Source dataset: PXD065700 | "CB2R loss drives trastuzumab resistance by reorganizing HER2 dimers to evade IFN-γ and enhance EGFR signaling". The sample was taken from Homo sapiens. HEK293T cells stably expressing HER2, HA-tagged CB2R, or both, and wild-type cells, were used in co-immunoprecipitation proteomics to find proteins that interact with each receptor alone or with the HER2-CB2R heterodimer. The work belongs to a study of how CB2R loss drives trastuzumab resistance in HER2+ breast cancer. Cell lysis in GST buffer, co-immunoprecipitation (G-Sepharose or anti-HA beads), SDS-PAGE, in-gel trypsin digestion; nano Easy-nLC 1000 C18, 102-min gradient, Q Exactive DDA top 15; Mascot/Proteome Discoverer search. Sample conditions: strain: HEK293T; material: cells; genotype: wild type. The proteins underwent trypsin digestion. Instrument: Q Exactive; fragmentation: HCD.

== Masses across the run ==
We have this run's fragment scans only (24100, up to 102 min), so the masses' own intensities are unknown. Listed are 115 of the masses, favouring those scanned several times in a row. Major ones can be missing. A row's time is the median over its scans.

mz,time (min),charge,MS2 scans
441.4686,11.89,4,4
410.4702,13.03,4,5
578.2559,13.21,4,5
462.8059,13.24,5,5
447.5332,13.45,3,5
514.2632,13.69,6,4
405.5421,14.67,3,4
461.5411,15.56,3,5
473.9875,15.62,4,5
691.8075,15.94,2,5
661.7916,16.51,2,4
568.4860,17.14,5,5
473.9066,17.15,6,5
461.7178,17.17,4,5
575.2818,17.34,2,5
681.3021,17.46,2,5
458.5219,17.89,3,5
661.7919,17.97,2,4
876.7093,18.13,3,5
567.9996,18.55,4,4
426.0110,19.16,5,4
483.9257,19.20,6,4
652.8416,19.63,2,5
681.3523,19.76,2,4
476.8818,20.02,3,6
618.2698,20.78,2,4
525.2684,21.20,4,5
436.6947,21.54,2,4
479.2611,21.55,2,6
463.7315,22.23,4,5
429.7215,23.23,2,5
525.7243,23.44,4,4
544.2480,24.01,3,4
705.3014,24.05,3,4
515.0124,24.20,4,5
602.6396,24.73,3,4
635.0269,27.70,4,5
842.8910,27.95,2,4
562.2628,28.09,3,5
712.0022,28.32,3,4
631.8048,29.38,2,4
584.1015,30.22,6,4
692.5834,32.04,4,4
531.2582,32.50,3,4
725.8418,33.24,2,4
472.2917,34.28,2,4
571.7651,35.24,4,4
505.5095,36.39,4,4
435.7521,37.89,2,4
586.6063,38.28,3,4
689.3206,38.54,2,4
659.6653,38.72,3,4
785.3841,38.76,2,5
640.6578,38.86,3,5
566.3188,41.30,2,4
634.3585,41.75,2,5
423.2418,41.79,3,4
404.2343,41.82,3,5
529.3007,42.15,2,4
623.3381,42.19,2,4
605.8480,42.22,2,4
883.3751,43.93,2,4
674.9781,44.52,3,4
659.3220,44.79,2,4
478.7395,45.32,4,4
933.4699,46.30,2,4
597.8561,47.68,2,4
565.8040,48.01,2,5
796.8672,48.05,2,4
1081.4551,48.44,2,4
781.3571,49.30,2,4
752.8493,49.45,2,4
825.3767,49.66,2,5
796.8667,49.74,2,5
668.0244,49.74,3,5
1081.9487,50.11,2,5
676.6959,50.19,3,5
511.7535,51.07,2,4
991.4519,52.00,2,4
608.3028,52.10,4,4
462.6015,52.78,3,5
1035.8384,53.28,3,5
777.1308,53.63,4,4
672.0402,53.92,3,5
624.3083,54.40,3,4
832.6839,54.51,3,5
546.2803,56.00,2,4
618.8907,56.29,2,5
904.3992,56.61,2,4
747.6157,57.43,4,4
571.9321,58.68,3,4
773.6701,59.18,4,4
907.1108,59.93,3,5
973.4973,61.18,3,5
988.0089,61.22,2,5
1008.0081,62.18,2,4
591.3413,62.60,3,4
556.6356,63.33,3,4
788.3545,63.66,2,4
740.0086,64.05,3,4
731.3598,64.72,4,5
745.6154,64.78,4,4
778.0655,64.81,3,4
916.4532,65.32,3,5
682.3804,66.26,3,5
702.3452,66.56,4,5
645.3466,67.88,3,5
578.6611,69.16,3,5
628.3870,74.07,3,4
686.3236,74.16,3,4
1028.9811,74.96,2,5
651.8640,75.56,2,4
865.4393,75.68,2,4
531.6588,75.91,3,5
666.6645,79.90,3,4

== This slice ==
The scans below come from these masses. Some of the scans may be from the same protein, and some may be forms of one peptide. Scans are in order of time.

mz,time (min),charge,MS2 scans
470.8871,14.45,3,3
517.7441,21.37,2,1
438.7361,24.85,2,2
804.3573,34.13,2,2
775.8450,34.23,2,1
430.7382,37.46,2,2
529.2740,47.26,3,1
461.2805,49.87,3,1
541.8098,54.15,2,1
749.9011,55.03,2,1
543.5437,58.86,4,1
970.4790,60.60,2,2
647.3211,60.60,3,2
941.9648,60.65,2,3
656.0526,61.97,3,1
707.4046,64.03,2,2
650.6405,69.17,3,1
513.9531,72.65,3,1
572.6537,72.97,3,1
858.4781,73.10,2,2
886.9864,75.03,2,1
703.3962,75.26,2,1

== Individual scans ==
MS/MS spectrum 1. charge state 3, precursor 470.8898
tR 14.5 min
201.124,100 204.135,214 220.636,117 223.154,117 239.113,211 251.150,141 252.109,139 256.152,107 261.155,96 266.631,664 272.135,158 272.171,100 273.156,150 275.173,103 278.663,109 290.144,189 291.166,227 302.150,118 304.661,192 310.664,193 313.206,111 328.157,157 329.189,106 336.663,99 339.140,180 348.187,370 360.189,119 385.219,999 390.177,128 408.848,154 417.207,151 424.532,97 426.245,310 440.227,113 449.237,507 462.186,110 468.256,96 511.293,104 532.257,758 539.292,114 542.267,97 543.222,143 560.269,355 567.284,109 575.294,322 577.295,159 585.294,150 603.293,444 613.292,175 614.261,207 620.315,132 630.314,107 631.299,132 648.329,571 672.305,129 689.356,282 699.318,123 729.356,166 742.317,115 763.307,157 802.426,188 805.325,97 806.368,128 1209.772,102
Peak assignments:
- y2, 204.14
- b4(2+), 266.63
- b2, 272.14
- y3-H2O, 273.16
- y3, 291.17
- b5(2+), 302.15
- y4, 348.19
- b3, 385.22
- y5, 449.24
- b4-CH4SO, 468.26
- b4, 532.26
- b5-CH4SO, 539.29
- y6-NH3, 560.27
- a5, 575.29
- y6, 577.30
- b5, 603.29
- y7-H2O, 630.31
- y7-NH3, 631.30
- y7, 648.33
First choice: RDLM[Oxidation]AC[Carbamidomethyl]AQTGSGK
Reliability: 0.99
Protein: ATP-dependent RNA helicase DDX3X (DDX3X, O00571) (or a close relative)

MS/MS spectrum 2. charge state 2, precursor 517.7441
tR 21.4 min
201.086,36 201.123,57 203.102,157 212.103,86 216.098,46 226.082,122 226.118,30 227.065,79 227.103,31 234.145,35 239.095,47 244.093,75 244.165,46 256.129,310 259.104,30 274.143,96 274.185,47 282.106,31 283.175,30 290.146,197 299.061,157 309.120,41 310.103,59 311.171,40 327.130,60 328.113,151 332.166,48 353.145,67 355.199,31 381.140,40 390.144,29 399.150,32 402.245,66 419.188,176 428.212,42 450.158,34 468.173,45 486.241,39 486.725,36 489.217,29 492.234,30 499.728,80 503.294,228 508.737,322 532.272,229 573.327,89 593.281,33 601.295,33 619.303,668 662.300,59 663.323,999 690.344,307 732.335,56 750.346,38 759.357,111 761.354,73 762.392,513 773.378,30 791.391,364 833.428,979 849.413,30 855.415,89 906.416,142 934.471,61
Peak assignments:
- a2, 216.10
- b2-H2O, 226.08
- b2-NH3, 227.07
- b2, 244.09
- y2, 290.15
- b3-H2O, 327.13
- b3-NH3, 328.11
- b4-NH3, 399.15
- y3, 419.19
- p-H2O(2+), 508.74
- y4, 532.27
- y5-H2O, 601.30
- y5, 619.30
- y6, 690.34
- y7-H2O, 773.38
- y7, 791.39
- y8, 906.42
First choice: QDTASLEDR
Reliability: 0.99
Protein: Zinc finger protein neuro-d4 (DPF1, Q92782)
Looks chimeric with: TTAVC[Carbamidomethyl]TQVR, charge 2, m/z 518.27; its peaks: b2 203.10, y2 274.19, y3 402.25, y4 503.29, y5 663.32, y6 762.39, y7 833.43, y8 934.47

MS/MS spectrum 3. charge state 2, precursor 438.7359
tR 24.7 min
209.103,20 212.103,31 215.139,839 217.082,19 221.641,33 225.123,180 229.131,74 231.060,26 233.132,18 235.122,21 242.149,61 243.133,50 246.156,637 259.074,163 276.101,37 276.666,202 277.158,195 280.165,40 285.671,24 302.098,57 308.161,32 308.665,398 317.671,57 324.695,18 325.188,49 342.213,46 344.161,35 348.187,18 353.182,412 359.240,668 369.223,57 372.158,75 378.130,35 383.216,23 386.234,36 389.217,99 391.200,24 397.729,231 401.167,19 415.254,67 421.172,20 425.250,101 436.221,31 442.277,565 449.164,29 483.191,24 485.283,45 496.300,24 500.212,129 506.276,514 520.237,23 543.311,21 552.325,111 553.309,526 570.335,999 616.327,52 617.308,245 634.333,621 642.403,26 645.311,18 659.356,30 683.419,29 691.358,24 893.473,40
Peak assignments:
- a2, 215.14
- b2-H2O, 225.12
- y2-NH3, 229.13
- int(IQ), 242.15
- b2, 243.13
- y2, 246.16
- int(QM[Oxidation]), 276.10
- y5-CH4SO(2+), 285.67
- y5(2+), 317.67
- y3-NH3, 342.21
- b3-H2O, 353.18
- y3, 359.24
- y4-CH4SO, 442.28
- b4-H2O, 500.21
- y4, 506.28
- y5-CH4SO, 570.34
- y5-NH3, 617.31
- y5, 634.33
- y6-CH4SO, 683.42
First choice: EIQM[Oxidation]LAR
Reliability: 0.99
Protein: ATP-dependent RNA helicase DDX3X (DDX3X, O00571) (or a close relative)

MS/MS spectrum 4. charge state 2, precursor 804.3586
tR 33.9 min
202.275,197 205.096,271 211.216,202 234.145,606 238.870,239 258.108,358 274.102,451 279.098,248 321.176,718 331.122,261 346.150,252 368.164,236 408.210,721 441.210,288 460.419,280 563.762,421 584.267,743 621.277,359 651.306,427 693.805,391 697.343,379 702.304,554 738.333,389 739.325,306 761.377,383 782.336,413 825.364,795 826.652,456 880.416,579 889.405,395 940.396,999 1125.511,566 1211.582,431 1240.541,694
Peak assignments:
- b2, 205.10
- y2, 234.15
- int(YD), 279.10
- y3, 321.18
- b3, 368.16
- y4, 408.21
- y6, 651.31
- y12(2+), 702.30
- y7, 738.33
- y8, 825.36
- y9, 940.40
- y10, 1125.51
- y11, 1240.54
First choice: GFYDK[Carbamidomethyl]DSSGWSSSK
Reliability: 0.70
Protein: ATP-dependent RNA helicase DDX3X (DDX3X, O00571), if the peptide is right

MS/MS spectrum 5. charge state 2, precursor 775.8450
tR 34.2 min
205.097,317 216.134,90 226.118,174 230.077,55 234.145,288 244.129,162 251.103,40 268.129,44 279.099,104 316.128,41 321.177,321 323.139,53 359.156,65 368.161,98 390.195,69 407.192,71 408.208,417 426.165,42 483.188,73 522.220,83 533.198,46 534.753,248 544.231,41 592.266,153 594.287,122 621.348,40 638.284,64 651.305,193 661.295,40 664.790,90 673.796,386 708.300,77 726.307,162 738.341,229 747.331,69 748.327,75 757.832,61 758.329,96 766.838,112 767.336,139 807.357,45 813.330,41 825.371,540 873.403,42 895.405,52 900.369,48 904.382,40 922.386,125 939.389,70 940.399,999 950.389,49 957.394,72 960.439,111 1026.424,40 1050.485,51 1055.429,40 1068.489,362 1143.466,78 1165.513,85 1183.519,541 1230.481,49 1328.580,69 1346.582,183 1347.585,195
Peak assignments:
- b2, 205.10
- y2-H2O, 216.13
- y2, 234.15
- int(DK), 244.13
- int(YD-CO), 251.10
- int(YD), 279.10
- y3, 321.18
- int(DKD), 359.16
- b3, 368.16
- y4-H2O, 390.20
- int(YDK), 407.19
- y4, 408.21
- int(FYD), 426.17
- b4, 483.19
- int(YDKD), 522.22
- y10(2+), 534.75
- y11(2+), 592.27
- y5, 594.29
- y6, 651.31
- y12-H2O(2+), 664.79
- y12(2+), 673.80
- b6-H2O, 708.30
- b6, 726.31
- y7, 738.34
- y13(2+), 747.33
- p-H2O(2+), 766.84
- p-H2O(2+)+i, 767.34
- y8-H2O, 807.36
- b7, 813.33
- y8, 825.37
- b8, 900.37
- y9-H2O, 922.39
- b9-H2O, 939.39
- y9, 940.40
- b9, 957.39
- y10-H2O, 1050.49
- y10, 1068.49
- b10, 1143.47
- y11-H2O, 1165.51
- y11, 1183.52
- y12-H2O, 1328.58
- y12, 1346.58
- y12+i, 1347.59
First choice: GFYDKDSSGWSSSK
Reliability: 0.99
Protein: ATP-dependent RNA helicase DDX3X (DDX3X, O00571)

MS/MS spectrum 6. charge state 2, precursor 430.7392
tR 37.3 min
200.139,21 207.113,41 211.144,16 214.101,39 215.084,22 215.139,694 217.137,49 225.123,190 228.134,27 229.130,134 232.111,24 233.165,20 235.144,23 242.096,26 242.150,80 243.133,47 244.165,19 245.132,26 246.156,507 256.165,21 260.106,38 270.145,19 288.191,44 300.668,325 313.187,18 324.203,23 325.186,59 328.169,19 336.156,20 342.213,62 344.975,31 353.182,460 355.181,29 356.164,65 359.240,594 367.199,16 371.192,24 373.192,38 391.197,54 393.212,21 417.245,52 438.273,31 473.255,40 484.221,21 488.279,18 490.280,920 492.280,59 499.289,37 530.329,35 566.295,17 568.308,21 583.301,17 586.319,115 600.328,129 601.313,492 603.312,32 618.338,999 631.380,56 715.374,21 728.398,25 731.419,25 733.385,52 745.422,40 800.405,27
Compared with scan 3, this peptide measures about 15.99 Da lighter. The peaks in common include that scan's b2, y2 and y3. Moved by the same mass: scan 3's y4 to 490.28, y5 to 618.34.
Peak assignments:
- a2, 215.14
- int(ML-CO), 217.14
- b2-H2O, 225.12
- y2-NH3, 229.13
- int(QM-CO), 232.11
- int(IQ), 242.15
- b2, 243.13
- int(ML), 245.13
- y2, 246.16
- int(QM), 260.11
- y3-NH3, 342.21
- b3-H2O, 353.18
- y3, 359.24
- b3, 371.19
- int(IQM), 373.19
- y4-NH3, 473.26
- b4-H2O, 484.22
- y4, 490.28
- y5-NH3, 601.31
- y5, 618.34
- y6, 731.42
First choice: EIQMLAR
Reliability: 0.99
Protein: ATP-dependent RNA helicase DDX3X (DDX3X, O00571) (or a close relative)

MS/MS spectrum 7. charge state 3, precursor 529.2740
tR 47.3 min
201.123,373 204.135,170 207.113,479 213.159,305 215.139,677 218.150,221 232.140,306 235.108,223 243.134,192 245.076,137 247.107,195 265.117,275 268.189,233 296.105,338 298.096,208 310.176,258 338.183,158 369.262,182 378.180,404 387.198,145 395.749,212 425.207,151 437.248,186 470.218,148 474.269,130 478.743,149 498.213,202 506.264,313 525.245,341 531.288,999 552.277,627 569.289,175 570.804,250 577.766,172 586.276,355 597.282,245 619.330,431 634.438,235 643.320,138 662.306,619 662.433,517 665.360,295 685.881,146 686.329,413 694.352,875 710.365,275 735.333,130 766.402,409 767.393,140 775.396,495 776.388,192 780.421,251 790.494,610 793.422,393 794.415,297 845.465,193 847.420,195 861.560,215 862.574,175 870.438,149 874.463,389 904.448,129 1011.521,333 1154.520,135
Peak assignments:
- y2-NH3, 201.12
- b2, 215.14
- y2, 218.15
- y3, 378.18
- int(SLC[Carbamidomethyl]H), 498.21
- y8(2+), 506.26
- y4, 525.25
- b9(2+), 531.29
- y9-NH3(2+), 577.77
- y9(2+), 586.28
- y5, 662.31
- y11(2+), 686.33
- y6, 775.40
- y7, 874.46
- y8, 1011.52
- y9-NH3, 1154.52
First choice: TLSLC[Carbamidomethyl]HVIHFC[Carbamidomethyl]AK
Reliability: 0.99
Protein: Small ribosomal subunit protein mS29 (DAP3, P51398)

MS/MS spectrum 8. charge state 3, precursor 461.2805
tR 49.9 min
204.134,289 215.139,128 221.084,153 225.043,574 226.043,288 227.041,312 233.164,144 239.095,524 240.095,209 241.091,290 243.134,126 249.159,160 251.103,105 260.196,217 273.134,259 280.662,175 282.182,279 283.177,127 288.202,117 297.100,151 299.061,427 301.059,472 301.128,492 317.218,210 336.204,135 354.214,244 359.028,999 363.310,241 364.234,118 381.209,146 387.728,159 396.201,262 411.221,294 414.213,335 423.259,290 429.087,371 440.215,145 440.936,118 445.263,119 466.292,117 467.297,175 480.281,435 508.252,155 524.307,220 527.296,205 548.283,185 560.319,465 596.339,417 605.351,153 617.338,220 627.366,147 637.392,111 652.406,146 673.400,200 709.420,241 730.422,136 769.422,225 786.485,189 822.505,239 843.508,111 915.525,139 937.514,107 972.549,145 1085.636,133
Peak assignments: nothing assigned
First choice: unidentified

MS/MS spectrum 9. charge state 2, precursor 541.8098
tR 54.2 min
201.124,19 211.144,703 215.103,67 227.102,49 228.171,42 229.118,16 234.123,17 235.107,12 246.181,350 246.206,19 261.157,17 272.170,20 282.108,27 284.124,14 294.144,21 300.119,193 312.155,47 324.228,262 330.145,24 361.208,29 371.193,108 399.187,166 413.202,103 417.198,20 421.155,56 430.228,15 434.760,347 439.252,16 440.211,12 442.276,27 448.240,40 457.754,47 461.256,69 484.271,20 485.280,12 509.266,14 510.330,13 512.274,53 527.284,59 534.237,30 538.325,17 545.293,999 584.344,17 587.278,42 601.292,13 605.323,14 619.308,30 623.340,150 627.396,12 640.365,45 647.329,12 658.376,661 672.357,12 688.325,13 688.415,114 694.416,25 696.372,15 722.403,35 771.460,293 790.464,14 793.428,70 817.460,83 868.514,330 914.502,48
Peak assignments:
- int(PL), 211.14
- b2, 215.10
- y2-H2O, 228.17
- y2, 246.18
- int(PSD-H2O), 282.11
- b3-H2O, 294.14
- int(PSD), 300.12
- b3, 312.16
- int(PLL), 324.23
- y3, 361.21
- int(PSDV), 399.19
- int(LPSD), 413.20
- y4-H2O, 430.23
- y8(2+), 434.76
- y4, 448.24
- a5, 510.33
- y5-H2O, 527.28
- b5, 538.33
- y5, 545.29
- int(PLLPSD), 623.34
- y6-H2O, 640.37
- y6, 658.38
- a7, 694.42
- b7, 722.40
- y7, 771.46
- y8, 868.51
First choice: DVPLLPSDVK
Reliability: 0.99
Protein: Helicase MOV-10 (MOV10, Q9HCE1)

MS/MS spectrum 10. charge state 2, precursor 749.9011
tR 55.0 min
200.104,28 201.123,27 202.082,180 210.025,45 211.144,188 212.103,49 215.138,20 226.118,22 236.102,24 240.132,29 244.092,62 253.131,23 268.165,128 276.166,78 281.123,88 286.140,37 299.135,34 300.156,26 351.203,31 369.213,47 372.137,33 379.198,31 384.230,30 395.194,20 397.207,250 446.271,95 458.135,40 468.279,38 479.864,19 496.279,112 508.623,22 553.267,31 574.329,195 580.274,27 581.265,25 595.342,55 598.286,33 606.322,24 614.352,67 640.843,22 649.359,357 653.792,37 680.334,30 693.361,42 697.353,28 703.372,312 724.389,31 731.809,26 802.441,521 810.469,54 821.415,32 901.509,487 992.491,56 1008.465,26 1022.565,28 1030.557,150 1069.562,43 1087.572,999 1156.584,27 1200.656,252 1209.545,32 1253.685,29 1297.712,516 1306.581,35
Peak assignments:
- b2, 202.08
- int(PL), 211.14
- int(IT), 215.14
- int(PLG), 268.17
- y2, 276.17
- b3-H2O, 281.12
- int(GEV), 286.14
- b3, 299.14
- int(LGE), 300.16
- int(PLGE), 397.21
- y4, 446.27
- int(PLGEV), 496.28
- y5, 574.33
- b6-H2O, 580.27
- int(PLGEVV), 595.34
- b6, 598.29
- y12-NH3(2+), 640.84
- y12(2+), 649.36
- b7, 697.35
- y6, 703.37
- y7, 802.44
- y8, 901.51
- y9, 1030.56
- y10-H2O, 1069.56
- y10, 1087.57
- y11, 1200.66
- y12, 1297.71
First choice: [Carbamidomethyl]-GSPLGEVVEQGITR
Reliability: 0.50
Protein: Small ribosomal subunit protein mS29 (DAP3, P51398), if the peptide is right

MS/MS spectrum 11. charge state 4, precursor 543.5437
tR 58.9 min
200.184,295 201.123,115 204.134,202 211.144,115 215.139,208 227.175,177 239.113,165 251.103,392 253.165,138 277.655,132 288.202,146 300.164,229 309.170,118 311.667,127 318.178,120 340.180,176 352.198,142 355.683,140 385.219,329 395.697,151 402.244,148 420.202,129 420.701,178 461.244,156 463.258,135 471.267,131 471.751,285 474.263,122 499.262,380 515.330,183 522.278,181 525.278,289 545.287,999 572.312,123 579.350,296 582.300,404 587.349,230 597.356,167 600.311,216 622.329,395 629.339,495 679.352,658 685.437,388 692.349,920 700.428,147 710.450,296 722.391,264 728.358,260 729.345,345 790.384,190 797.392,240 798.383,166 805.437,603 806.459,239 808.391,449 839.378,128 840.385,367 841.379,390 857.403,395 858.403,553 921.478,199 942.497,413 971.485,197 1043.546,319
Peak assignments:
- b2-NH3, 253.17
- int(LTH), 352.20
- b7-H2O(2+), 355.68
- b3, 385.22
- a5, 471.27
- y7(2+), 471.75
- b5, 499.26
- y8(2+), 522.28
- y4, 545.29
- a6, 572.31
- b6-H2O, 582.30
- b6, 600.31
- y10(2+), 629.34
- y5, 692.35
- y12(2+), 722.39
- b7, 728.36
- b8-H2O, 797.39
- b8-NH3, 798.38
- y6, 805.44
- y7, 942.50
- y8, 1043.55
First choice: LRN[Deamidated]GGTQSVTLTHLFPLC[Carbamidomethyl]R
Reliability: 0.95
Protein: Helicase MOV-10 (MOV10, Q9HCE1)

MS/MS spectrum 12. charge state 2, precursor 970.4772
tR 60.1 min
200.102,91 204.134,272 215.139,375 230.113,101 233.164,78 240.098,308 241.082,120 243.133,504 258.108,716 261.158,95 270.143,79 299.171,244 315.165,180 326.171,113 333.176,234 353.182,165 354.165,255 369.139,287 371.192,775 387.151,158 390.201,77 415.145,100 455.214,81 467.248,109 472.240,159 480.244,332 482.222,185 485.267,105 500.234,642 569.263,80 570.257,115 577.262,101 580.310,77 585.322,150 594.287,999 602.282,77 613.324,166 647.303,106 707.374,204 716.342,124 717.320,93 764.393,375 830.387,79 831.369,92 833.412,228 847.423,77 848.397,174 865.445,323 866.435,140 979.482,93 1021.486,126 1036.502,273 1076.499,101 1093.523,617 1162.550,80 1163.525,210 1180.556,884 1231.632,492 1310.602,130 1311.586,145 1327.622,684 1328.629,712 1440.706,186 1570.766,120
Peak assignments:
- y1, 204.13
- a2, 215.14
- int(EQ-CO), 230.11
- int(LF-CO), 233.16
- int(EQ-H2O), 240.10
- b2, 243.13
- int(EQ), 258.11
- int(LF), 261.16
- y2-H2O, 315.17
- y2, 333.18
- b3-H2O, 353.18
- b3-NH3, 354.17
- int(EQE-H2O), 369.14
- b3, 371.19
- int(EQE), 387.15
- int(ELF), 390.20
- a4, 472.24
- y3, 480.24
- b4-H2O, 482.22
- b4, 500.23
- y4-NH3, 577.26
- a5, 585.32
- y4, 594.29
- b5, 613.32
- y5, 707.37
- y6, 764.39
- b7-NH3, 830.39
- b7, 847.42
- y7, 865.45
- y8, 979.48
- y9, 1036.50
- y10-NH3, 1076.50
- y10, 1093.52
- y11-H2O, 1162.55
- y11-NH3, 1163.53
- y11, 1180.56
- y12-NH3, 1310.60
- y12, 1327.62
- y12+i, 1328.63
- y13, 1440.71
First choice: LEQELFSGGNTGINFEK[Carbamidomethyl]
Reliability: 0.55
Alternatives: LEQELFSGGNTGINFE[Carbamidomethyl]K - 0.20
Protein: ATP-dependent RNA helicase DDX3X (DDX3X, O00571) (or a close relative), if the peptide is right

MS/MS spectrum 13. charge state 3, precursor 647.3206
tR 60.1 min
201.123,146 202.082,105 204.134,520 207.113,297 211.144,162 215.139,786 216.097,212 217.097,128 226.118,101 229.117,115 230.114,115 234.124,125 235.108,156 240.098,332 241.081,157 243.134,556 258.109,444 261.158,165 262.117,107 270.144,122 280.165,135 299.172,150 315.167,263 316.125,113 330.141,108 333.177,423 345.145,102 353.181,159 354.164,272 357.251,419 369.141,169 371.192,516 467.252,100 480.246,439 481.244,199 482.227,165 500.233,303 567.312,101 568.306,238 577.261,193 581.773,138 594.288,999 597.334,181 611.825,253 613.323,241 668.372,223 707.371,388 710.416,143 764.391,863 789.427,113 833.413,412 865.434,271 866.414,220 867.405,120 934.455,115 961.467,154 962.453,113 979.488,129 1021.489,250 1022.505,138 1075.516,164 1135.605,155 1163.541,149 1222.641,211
Peak assignments:
- int(SGG), 202.08
- int(FS-CO), 207.11
- a2, 215.14
- int(NT), 216.10
- int(FS-H2O), 217.10
- int(EQ-CO), 230.11
- int(NF-CO), 234.12
- int(FS), 235.11
- int(EQ-H2O), 240.10
- b2, 243.13
- int(EQ), 258.11
- int(LF), 261.16
- int(NF), 262.12
- y2-H2O, 315.17
- int(SGGN), 316.13
- int(GGNT), 330.14
- y2, 333.18
- b3-H2O, 353.18
- b3-NH3, 354.16
- b3, 371.19
- y3, 480.25
- y8-H2O(2+), 481.24
- b4-H2O, 482.23
- b4, 500.23
- y4-NH3, 577.26
- y11-H2O(2+), 581.77
- y4, 594.29
- b5, 613.32
- y5, 707.37
- y6, 764.39
- y7, 865.43
- b9, 961.47
- y8-NH3, 962.45
- y8, 979.49
- b10, 1075.52
- y11-NH3, 1163.54
First choice: LEQELFSGGNTGINFE[Carbamidomethyl]K
Reliability: 0.60
Alternatives: LEQELFSGGNTGINFEK[Carbamidomethyl] - 0.15
Protein: ATP-dependent RNA helicase DDX3X (DDX3X, O00571) (or a close relative), if the peptide is right

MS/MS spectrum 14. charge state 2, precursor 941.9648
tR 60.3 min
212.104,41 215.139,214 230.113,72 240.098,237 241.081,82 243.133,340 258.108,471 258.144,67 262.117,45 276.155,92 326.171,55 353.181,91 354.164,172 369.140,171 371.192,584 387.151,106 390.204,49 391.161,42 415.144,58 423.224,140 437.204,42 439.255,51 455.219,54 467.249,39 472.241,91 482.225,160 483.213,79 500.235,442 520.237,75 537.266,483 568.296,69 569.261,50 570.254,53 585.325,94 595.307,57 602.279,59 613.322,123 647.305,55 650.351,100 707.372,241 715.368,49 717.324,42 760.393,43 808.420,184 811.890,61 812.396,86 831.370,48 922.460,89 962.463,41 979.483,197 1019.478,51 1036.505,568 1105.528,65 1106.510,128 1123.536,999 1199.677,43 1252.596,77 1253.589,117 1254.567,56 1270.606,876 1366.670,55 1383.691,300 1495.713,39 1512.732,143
Peak assignments:
- a2, 215.14
- int(EQ-CO), 230.11
- int(EQ-H2O), 240.10
- b2, 243.13
- int(EQ), 258.11
- y2-H2O, 258.14
- int(NF), 262.12
- y2, 276.16
- b3-H2O, 353.18
- b3-NH3, 354.16
- int(EQE-H2O), 369.14
- b3, 371.19
- int(EQE), 387.15
- int(ELF), 390.20
- int(NFE), 391.16
- y3, 423.22
- a4, 472.24
- b4-H2O, 482.23
- b4-NH3, 483.21
- b4, 500.24
- y4-NH3, 520.24
- y4, 537.27
- a5, 585.33
- b5-H2O, 595.31
- b5, 613.32
- y5, 650.35
- y6, 707.37
- b6, 760.39
- y7, 808.42
- y15-H2O(2+), 811.89
- y15-H2O(2+)+i, 812.40
- y8, 922.46
- y9-NH3, 962.46
- y9, 979.48
- y10-NH3, 1019.48
- y10, 1036.51
- y11-H2O, 1105.53
- y11-NH3, 1106.51
- y11, 1123.54
- y12-H2O, 1252.60
- y12-NH3, 1253.59
- y12, 1270.61
- y13-NH3, 1366.67
- y13, 1383.69
- y14-NH3, 1495.71
- y14, 1512.73
First choice: LEQELFSGGNTGINFEK
Reliability: 0.99
Protein: ATP-dependent RNA helicase DDX3X (DDX3X, O00571) (or a close relative)

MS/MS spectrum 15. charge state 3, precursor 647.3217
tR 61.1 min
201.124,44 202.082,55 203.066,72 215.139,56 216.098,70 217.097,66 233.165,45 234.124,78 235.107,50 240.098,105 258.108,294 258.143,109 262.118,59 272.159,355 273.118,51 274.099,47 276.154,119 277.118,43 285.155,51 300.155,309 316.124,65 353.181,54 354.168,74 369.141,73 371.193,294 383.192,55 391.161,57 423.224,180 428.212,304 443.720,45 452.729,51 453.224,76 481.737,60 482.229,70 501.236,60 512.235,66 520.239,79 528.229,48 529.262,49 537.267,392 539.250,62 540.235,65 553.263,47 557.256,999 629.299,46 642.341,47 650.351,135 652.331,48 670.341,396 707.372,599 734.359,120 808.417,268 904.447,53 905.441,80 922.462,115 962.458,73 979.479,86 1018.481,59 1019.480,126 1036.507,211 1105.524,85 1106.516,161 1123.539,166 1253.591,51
Compared with scan 14, this peptide measures about 57.03 Da heavier. The peaks in common include that scan's y4, y5, y6, y7, y8, y9, y10 and y11. Shifted by that mass: that scan's b2 to 300.16, b3 to 428.21, b4 to 557.26, b5 to 670.34.
Peak assignments:
- int(SGG), 202.08
- int(NT), 216.10
- int(FS-H2O), 217.10
- int(NF-CO), 234.12
- int(FS), 235.11
- int(EQ-H2O), 240.10
- int(EQ), 258.11
- y2-H2O, 258.14
- int(NF), 262.12
- a2, 272.16
- int(GNT), 273.12
- y2, 276.15
- int(FE), 277.12
- int(GIN), 285.16
- b2, 300.16
- int(SGGN), 316.12
- int(QEL-H2O), 353.18
- int(QEL), 371.19
- int(NFE), 391.16
- y3, 423.22
- b3, 428.21
- y8-H2O(2+), 452.73
- y8-NH3(2+), 453.22
- y9-NH3(2+), 481.74
- y4-NH3, 520.24
- a4, 529.26
- y4, 537.27
- b4-H2O, 539.25
- b4-NH3, 540.24
- y11-H2O(2+), 553.26
- b4, 557.26
- a5, 642.34
- y5, 650.35
- b5-H2O, 652.33
- b5, 670.34
- y6, 707.37
- y7, 808.42
- b7, 904.45
- y8-NH3, 905.44
- y8, 922.46
- y9-NH3, 962.46
- y9, 979.48
- b9, 1018.48
- y10-NH3, 1019.48
- y10, 1036.51
- y11-H2O, 1105.52
- y11-NH3, 1106.52
- y11, 1123.54
First choice: [Carbamidomethyl]-LEQELFSGGNTGINFEK
Reliability: 0.55
Alternatives: LE[Carbamidomethyl]QELFSGGNTGINFEK - 0.10; LEQE[Carbamidomethyl]LFSGGNTGINFEK - 0.05
Protein: ATP-dependent RNA helicase DDX3X (DDX3X, O00571) (or a close relative), if the peptide is right

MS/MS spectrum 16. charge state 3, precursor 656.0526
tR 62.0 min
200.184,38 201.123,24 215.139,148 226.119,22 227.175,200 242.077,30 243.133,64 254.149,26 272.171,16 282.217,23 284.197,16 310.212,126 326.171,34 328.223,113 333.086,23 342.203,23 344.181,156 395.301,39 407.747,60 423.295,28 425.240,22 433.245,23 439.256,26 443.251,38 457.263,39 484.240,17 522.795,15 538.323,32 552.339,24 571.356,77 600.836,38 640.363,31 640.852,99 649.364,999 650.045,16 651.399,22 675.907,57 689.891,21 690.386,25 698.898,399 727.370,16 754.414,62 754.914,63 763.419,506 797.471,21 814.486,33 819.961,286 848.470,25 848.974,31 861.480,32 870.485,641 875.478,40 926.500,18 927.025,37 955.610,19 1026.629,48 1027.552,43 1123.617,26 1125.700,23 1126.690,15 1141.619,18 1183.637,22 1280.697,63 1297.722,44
Peak assignments:
- int(VT), 201.12
- int(LT), 215.14
- b2, 227.18
- int(LE), 243.13
- int(VPG), 254.15
- b3-H2O, 310.21
- int(EVP), 326.17
- b3, 328.22
- int(LEV), 342.20
- int(TLE), 344.18
- y7(2+), 407.75
- b4-H2O, 423.30
- int(LEVP), 439.26
- int(TLEV), 443.25
- int(LTLE), 457.26
- int(PGVTE), 484.24
- y9(2+), 522.80
- b5-H2O, 552.34
- y5, 571.36
- y11(2+), 600.84
- y12-H2O(2+), 640.36
- y12-NH3(2+), 640.85
- y12(2+), 649.36
- p-H2O(3+), 650.05
- y13-NH3(2+), 690.39
- y13(2+), 698.90
- y14-H2O(2+), 754.41
- y14-H2O(2+)+i, 754.91
- y14(2+), 763.42
- y7, 814.49
- y15(2+), 819.96
- y16-H2O(2+), 861.48
- y16(2+), 870.49
- y8-NH3, 926.50
- y17(2+), 927.03
- y9-NH3, 1027.55
- y11-NH3, 1183.64
- y12-NH3, 1280.70
- y12, 1297.72
First choice: LLTLEVPGVTESRPSVLR
Reliability: 0.99
Protein: Helicase MOV-10 (MOV10, Q9HCE1)

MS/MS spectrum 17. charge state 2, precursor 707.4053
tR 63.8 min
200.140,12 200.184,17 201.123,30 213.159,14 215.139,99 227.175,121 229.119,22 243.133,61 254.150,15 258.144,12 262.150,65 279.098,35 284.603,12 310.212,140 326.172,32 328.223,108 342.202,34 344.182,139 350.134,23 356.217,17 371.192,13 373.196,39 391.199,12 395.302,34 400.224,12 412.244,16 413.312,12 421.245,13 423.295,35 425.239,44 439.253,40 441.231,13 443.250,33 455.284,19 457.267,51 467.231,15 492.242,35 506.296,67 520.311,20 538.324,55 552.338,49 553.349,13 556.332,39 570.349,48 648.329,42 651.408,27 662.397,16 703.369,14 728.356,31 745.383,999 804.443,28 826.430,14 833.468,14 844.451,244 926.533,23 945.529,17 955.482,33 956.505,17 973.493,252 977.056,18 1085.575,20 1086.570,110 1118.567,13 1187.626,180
Compared with scan 16, the neutral mass is about 552.34 Da lighter. Shared peaks include scan 16's b2 and b3. Moved by the same mass, divided by the ion's charge: that scan's y7 to 262.15 (y2 here), y12 to 745.38 (y7 here), y12(2+) to 373.20 (y7(2+) here).
Peak assignments:
- int(VT), 201.12
- int(LT), 215.14
- b2, 227.18
- int(EV), 229.12
- int(LE), 243.13
- int(VPG), 254.15
- int(GVT), 258.14
- y2, 262.15
- b3-H2O, 310.21
- int(EVP), 326.17
- b3, 328.22
- int(LEV), 342.20
- int(TLE), 344.18
- y7(2+), 373.20
- b4-H2O, 423.30
- int(LEVP), 439.25
- int(TLEV), 443.25
- int(LTLE), 457.27
- y4, 492.24
- b5-H2O, 552.34
- b5, 570.35
- y6, 648.33
- b6-H2O, 651.41
- y7-NH3, 728.36
- y7, 745.38
- y8, 844.45
- y9-H2O, 955.48
- y9, 973.49
- y10, 1086.57
- y11, 1187.63
First choice: LLTLEVPGVTESR
Reliability: 0.99
Protein: Helicase MOV-10 (MOV10, Q9HCE1)

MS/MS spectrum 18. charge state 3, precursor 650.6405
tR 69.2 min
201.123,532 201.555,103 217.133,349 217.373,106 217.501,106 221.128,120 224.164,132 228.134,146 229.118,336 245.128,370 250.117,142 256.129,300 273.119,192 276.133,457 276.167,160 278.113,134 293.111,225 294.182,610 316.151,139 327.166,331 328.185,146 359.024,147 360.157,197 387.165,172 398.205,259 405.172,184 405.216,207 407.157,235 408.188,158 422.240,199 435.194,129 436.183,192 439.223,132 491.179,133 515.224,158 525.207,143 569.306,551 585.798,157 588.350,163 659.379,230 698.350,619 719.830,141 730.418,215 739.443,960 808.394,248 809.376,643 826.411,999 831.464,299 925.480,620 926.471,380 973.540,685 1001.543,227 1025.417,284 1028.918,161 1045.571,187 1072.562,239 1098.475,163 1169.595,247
Peak assignments:
- a3, 245.13
- b3, 273.12
- y2, 294.18
- int(DPF), 360.16
- y3-NH3, 405.22
- int(NYE), 407.16
- a4, 408.19
- y3, 422.24
- b4, 436.18
- y4, 569.31
- y5, 698.35
- y6-H2O, 808.39
- y6-NH3, 809.38
- y6, 826.41
- y7, 925.48
- b9, 1025.42
- y9, 1169.60
First choice: SANYETDPFVQEFQFK
Reliability: 0.99
Protein: Protein argonaute-3 (AGO3, Q9H9G7)

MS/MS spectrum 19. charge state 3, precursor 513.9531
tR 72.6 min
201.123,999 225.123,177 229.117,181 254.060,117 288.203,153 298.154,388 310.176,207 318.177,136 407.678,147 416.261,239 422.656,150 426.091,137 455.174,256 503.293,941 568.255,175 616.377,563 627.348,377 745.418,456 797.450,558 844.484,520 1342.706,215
Peak assignments:
- int(LS), 201.12
- b2, 225.12
- int(LD), 229.12
- y2, 288.20
- y3, 416.26
- b4, 455.17
- y4, 503.29
- b5, 568.26
- y5, 616.38
- y6, 745.42
- y7, 844.48
First choice: [Gln->pyro-Glu]-QLDDLKVELSQLR
Reliability: 0.99
Protein: Large ribosomal subunit protein uL29 (RPL35, P42766)

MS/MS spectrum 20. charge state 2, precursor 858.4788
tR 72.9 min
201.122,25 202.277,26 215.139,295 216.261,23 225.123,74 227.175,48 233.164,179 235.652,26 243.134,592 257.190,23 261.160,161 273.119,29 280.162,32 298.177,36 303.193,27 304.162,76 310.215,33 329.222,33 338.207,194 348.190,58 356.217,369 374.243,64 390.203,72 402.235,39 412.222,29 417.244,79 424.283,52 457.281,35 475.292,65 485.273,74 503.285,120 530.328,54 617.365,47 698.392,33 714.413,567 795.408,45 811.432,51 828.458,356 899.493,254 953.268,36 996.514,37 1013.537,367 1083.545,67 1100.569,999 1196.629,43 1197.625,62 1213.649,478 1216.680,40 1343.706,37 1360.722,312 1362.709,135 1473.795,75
Peak assignments:
- int(LS), 201.12
- a2, 215.14
- b2-H2O, 225.12
- int(LL), 227.18
- int(LF-CO), 233.16
- b2, 243.13
- int(LF), 261.16
- int(SNA), 273.12
- int(PSL), 298.18
- y2, 304.16
- b3-H2O, 338.21
- int(FLS), 348.19
- b3, 356.22
- int(LLF), 374.24
- y3, 417.24
- a4, 475.29
- b4-H2O, 485.27
- b4, 503.29
- y4, 530.33
- y5, 617.37
- y6, 714.41
- y7-NH3, 811.43
- y7, 828.46
- y8, 899.49
- y9-NH3, 996.51
- y9, 1013.54
- y10-NH3, 1083.55
- y10, 1100.57
- y11-NH3, 1196.63
- y11-NH3+i, 1197.63
- y11, 1213.65
- y12-NH3, 1343.71
- y12, 1360.72
- y13, 1473.80
First choice: ELLFLSNANPSLLER
Reliability: 0.90
Protein: Small ribosomal subunit protein mS29 (DAP3, P51398)

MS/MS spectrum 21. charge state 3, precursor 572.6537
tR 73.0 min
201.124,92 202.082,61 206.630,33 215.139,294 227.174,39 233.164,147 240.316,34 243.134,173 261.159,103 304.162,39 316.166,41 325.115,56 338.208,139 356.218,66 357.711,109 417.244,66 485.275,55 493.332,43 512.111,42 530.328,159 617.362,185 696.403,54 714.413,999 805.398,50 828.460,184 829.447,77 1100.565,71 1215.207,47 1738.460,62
Same neutral mass as scan 20, at another charge and at about the same time. Recurring here: that scan's b3, y2, y3, y4, y5, y6, y7 and y10.
Peak assignments:
- int(LS), 201.12
- int(SN), 202.08
- a2, 215.14
- int(LL), 227.17
- int(LF-CO), 233.16
- b2, 243.13
- int(LF), 261.16
- y2, 304.16
- b3-H2O, 338.21
- b3, 356.22
- y6(2+), 357.71
- y3, 417.24
- b4-H2O, 485.28
- y4, 530.33
- y5, 617.36
- y6-H2O, 696.40
- y6, 714.41
- y7, 828.46
- y10, 1100.57
First choice: ELLFLSNANPSLLER
Reliability: 0.99
Protein: Small ribosomal subunit protein mS29 (DAP3, P51398)

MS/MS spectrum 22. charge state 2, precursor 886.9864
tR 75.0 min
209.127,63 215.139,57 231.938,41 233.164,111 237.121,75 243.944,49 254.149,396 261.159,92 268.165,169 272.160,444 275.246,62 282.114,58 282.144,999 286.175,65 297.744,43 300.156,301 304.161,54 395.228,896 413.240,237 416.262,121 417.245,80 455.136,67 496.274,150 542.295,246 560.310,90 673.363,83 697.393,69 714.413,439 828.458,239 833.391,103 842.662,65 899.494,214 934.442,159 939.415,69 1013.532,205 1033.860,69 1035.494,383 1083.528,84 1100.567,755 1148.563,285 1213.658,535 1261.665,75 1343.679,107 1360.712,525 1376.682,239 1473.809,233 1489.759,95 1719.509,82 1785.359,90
Against scan 20, the neutral mass is about 57.02 Da heavier. Recurring here: that scan's y6, y7, y8, y9, y10, y11, y12 and y13. Moved by the same mass: scan 20's b2 to 300.16, b3 to 413.24, b4 to 560.31.
Peak assignments:
- int(LF-CO), 233.16
- int(LF), 261.16
- a2, 272.16
- b2-H2O, 282.14
- b2, 300.16
- y2, 304.16
- b3-H2O, 395.23
- b3, 413.24
- y3, 417.25
- b4-H2O, 542.30
- b4, 560.31
- y6-NH3, 697.39
- y6, 714.41
- y7, 828.46
- y8, 899.49
- y9, 1013.53
- y10, 1100.57
- y11, 1213.66
- y12-NH3, 1343.68
- y12, 1360.71
- y13, 1473.81
First choice: E[Carbamidomethyl]LLFLSNANPSLLER
Reliability: 0.55
Alternatives: [Carbamidomethyl]-ELLFLSNANPSLLER - 0.05
Protein: Small ribosomal subunit protein mS29 (DAP3, P51398), if the peptide is right

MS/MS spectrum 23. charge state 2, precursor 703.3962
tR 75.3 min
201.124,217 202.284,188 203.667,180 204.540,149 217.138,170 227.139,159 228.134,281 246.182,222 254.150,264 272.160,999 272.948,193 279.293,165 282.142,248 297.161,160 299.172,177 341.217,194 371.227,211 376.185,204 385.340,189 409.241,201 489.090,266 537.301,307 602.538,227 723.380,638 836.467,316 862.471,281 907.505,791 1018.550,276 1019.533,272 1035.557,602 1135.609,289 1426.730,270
Peak assignments:
- int(VQ), 228.13
- y2, 246.18
- b3-H2O, 254.15
- b3, 272.16
- int(VQA), 299.17
- int(IVQ), 341.22
- b4, 371.23
- y3, 409.24
- y4, 537.30
- y5, 723.38
- y6, 836.47
- y7, 907.51
- y8, 1035.56
First choice: SAIVQALWQYVK
Reliability: 0.99
Protein: SWI/SNF-related matrix-associated actin-dependent regulator of chromatin subfamily D member 3 (SMARCD3, Q6STE5)

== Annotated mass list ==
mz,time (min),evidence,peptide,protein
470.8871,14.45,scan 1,RDLM[Oxidation]AC[Carbamidomethyl]AQTGSGK,DDX3X (or a close relative)
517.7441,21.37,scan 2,QDTASLEDR,DPF1
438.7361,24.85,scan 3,EIQM[Oxidation]LAR,DDX3X (or a close relative)
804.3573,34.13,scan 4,GFYDK[Carbamidomethyl]DSSGWSSSK (uncertain),"DDX3X, if the peptide is right"
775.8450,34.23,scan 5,GFYDKDSSGWSSSK,DDX3X
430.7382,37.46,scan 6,EIQMLAR,DDX3X (or a close relative)
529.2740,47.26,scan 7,TLSLC[Carbamidomethyl]HVIHFC[Carbamidomethyl]AK,DAP3
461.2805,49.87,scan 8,unknown,-
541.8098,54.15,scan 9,DVPLLPSDVK,MOV10
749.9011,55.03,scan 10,[Carbamidomethyl]-GSPLGEVVEQGITR (uncertain),"DAP3, if the peptide is right"
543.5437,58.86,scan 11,LRN[Deamidated]GGTQSVTLTHLFPLC[Carbamidomethyl]R,MOV10
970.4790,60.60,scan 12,LEQELFSGGNTGINFEK[Carbamidomethyl] (uncertain),"DDX3X (or a close relative), if the peptide is right"
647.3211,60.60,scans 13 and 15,LEQELFSGGNTGINFE[Carbamidomethyl]K (uncertain),"DDX3X (or a close relative), if the peptide is right"
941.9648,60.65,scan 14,LEQELFSGGNTGINFEK,DDX3X (or a close relative)
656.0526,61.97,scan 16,LLTLEVPGVTESRPSVLR,MOV10
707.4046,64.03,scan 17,LLTLEVPGVTESR,MOV10
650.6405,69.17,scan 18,SANYETDPFVQEFQFK,AGO3
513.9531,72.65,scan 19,[Gln->pyro-Glu]-QLDDLKVELSQLR,RPL35
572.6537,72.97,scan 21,ELLFLSNANPSLLER,DAP3
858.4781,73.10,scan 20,ELLFLSNANPSLLER,DAP3
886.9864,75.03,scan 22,E[Carbamidomethyl]LLFLSNANPSLLER (uncertain),"DAP3, if the peptide is right"
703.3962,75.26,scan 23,SAIVQALWQYVK,SMARCD3

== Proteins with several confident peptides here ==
- Scans 1, 3, 5, 6 and 14: 4 peptides of ATP-dependent RNA helicase DDX3X (DDX3X, O00571). These scans cover residues 51-64, 146-162, 218-230 and 388-394 of its 662 residues. 3 of the peptides could also come from a close relative. Scans 4, 12, 13 and 15 may belong here too.
- Scans 7, 20 and 21: 2 peptides of Small ribosomal subunit protein mS29 (DAP3, P51398). These scans cover residues 135-147 and 379-393 of its 398 residues. Scans 10 and 22 may belong here too.
- Scans 9, 11, 16 and 17: 4 peptides of Helicase MOV-10 (MOV10, Q9HCE1). These scans cover residues 155-173, 376-393 and 480-489 of its 1003 residues.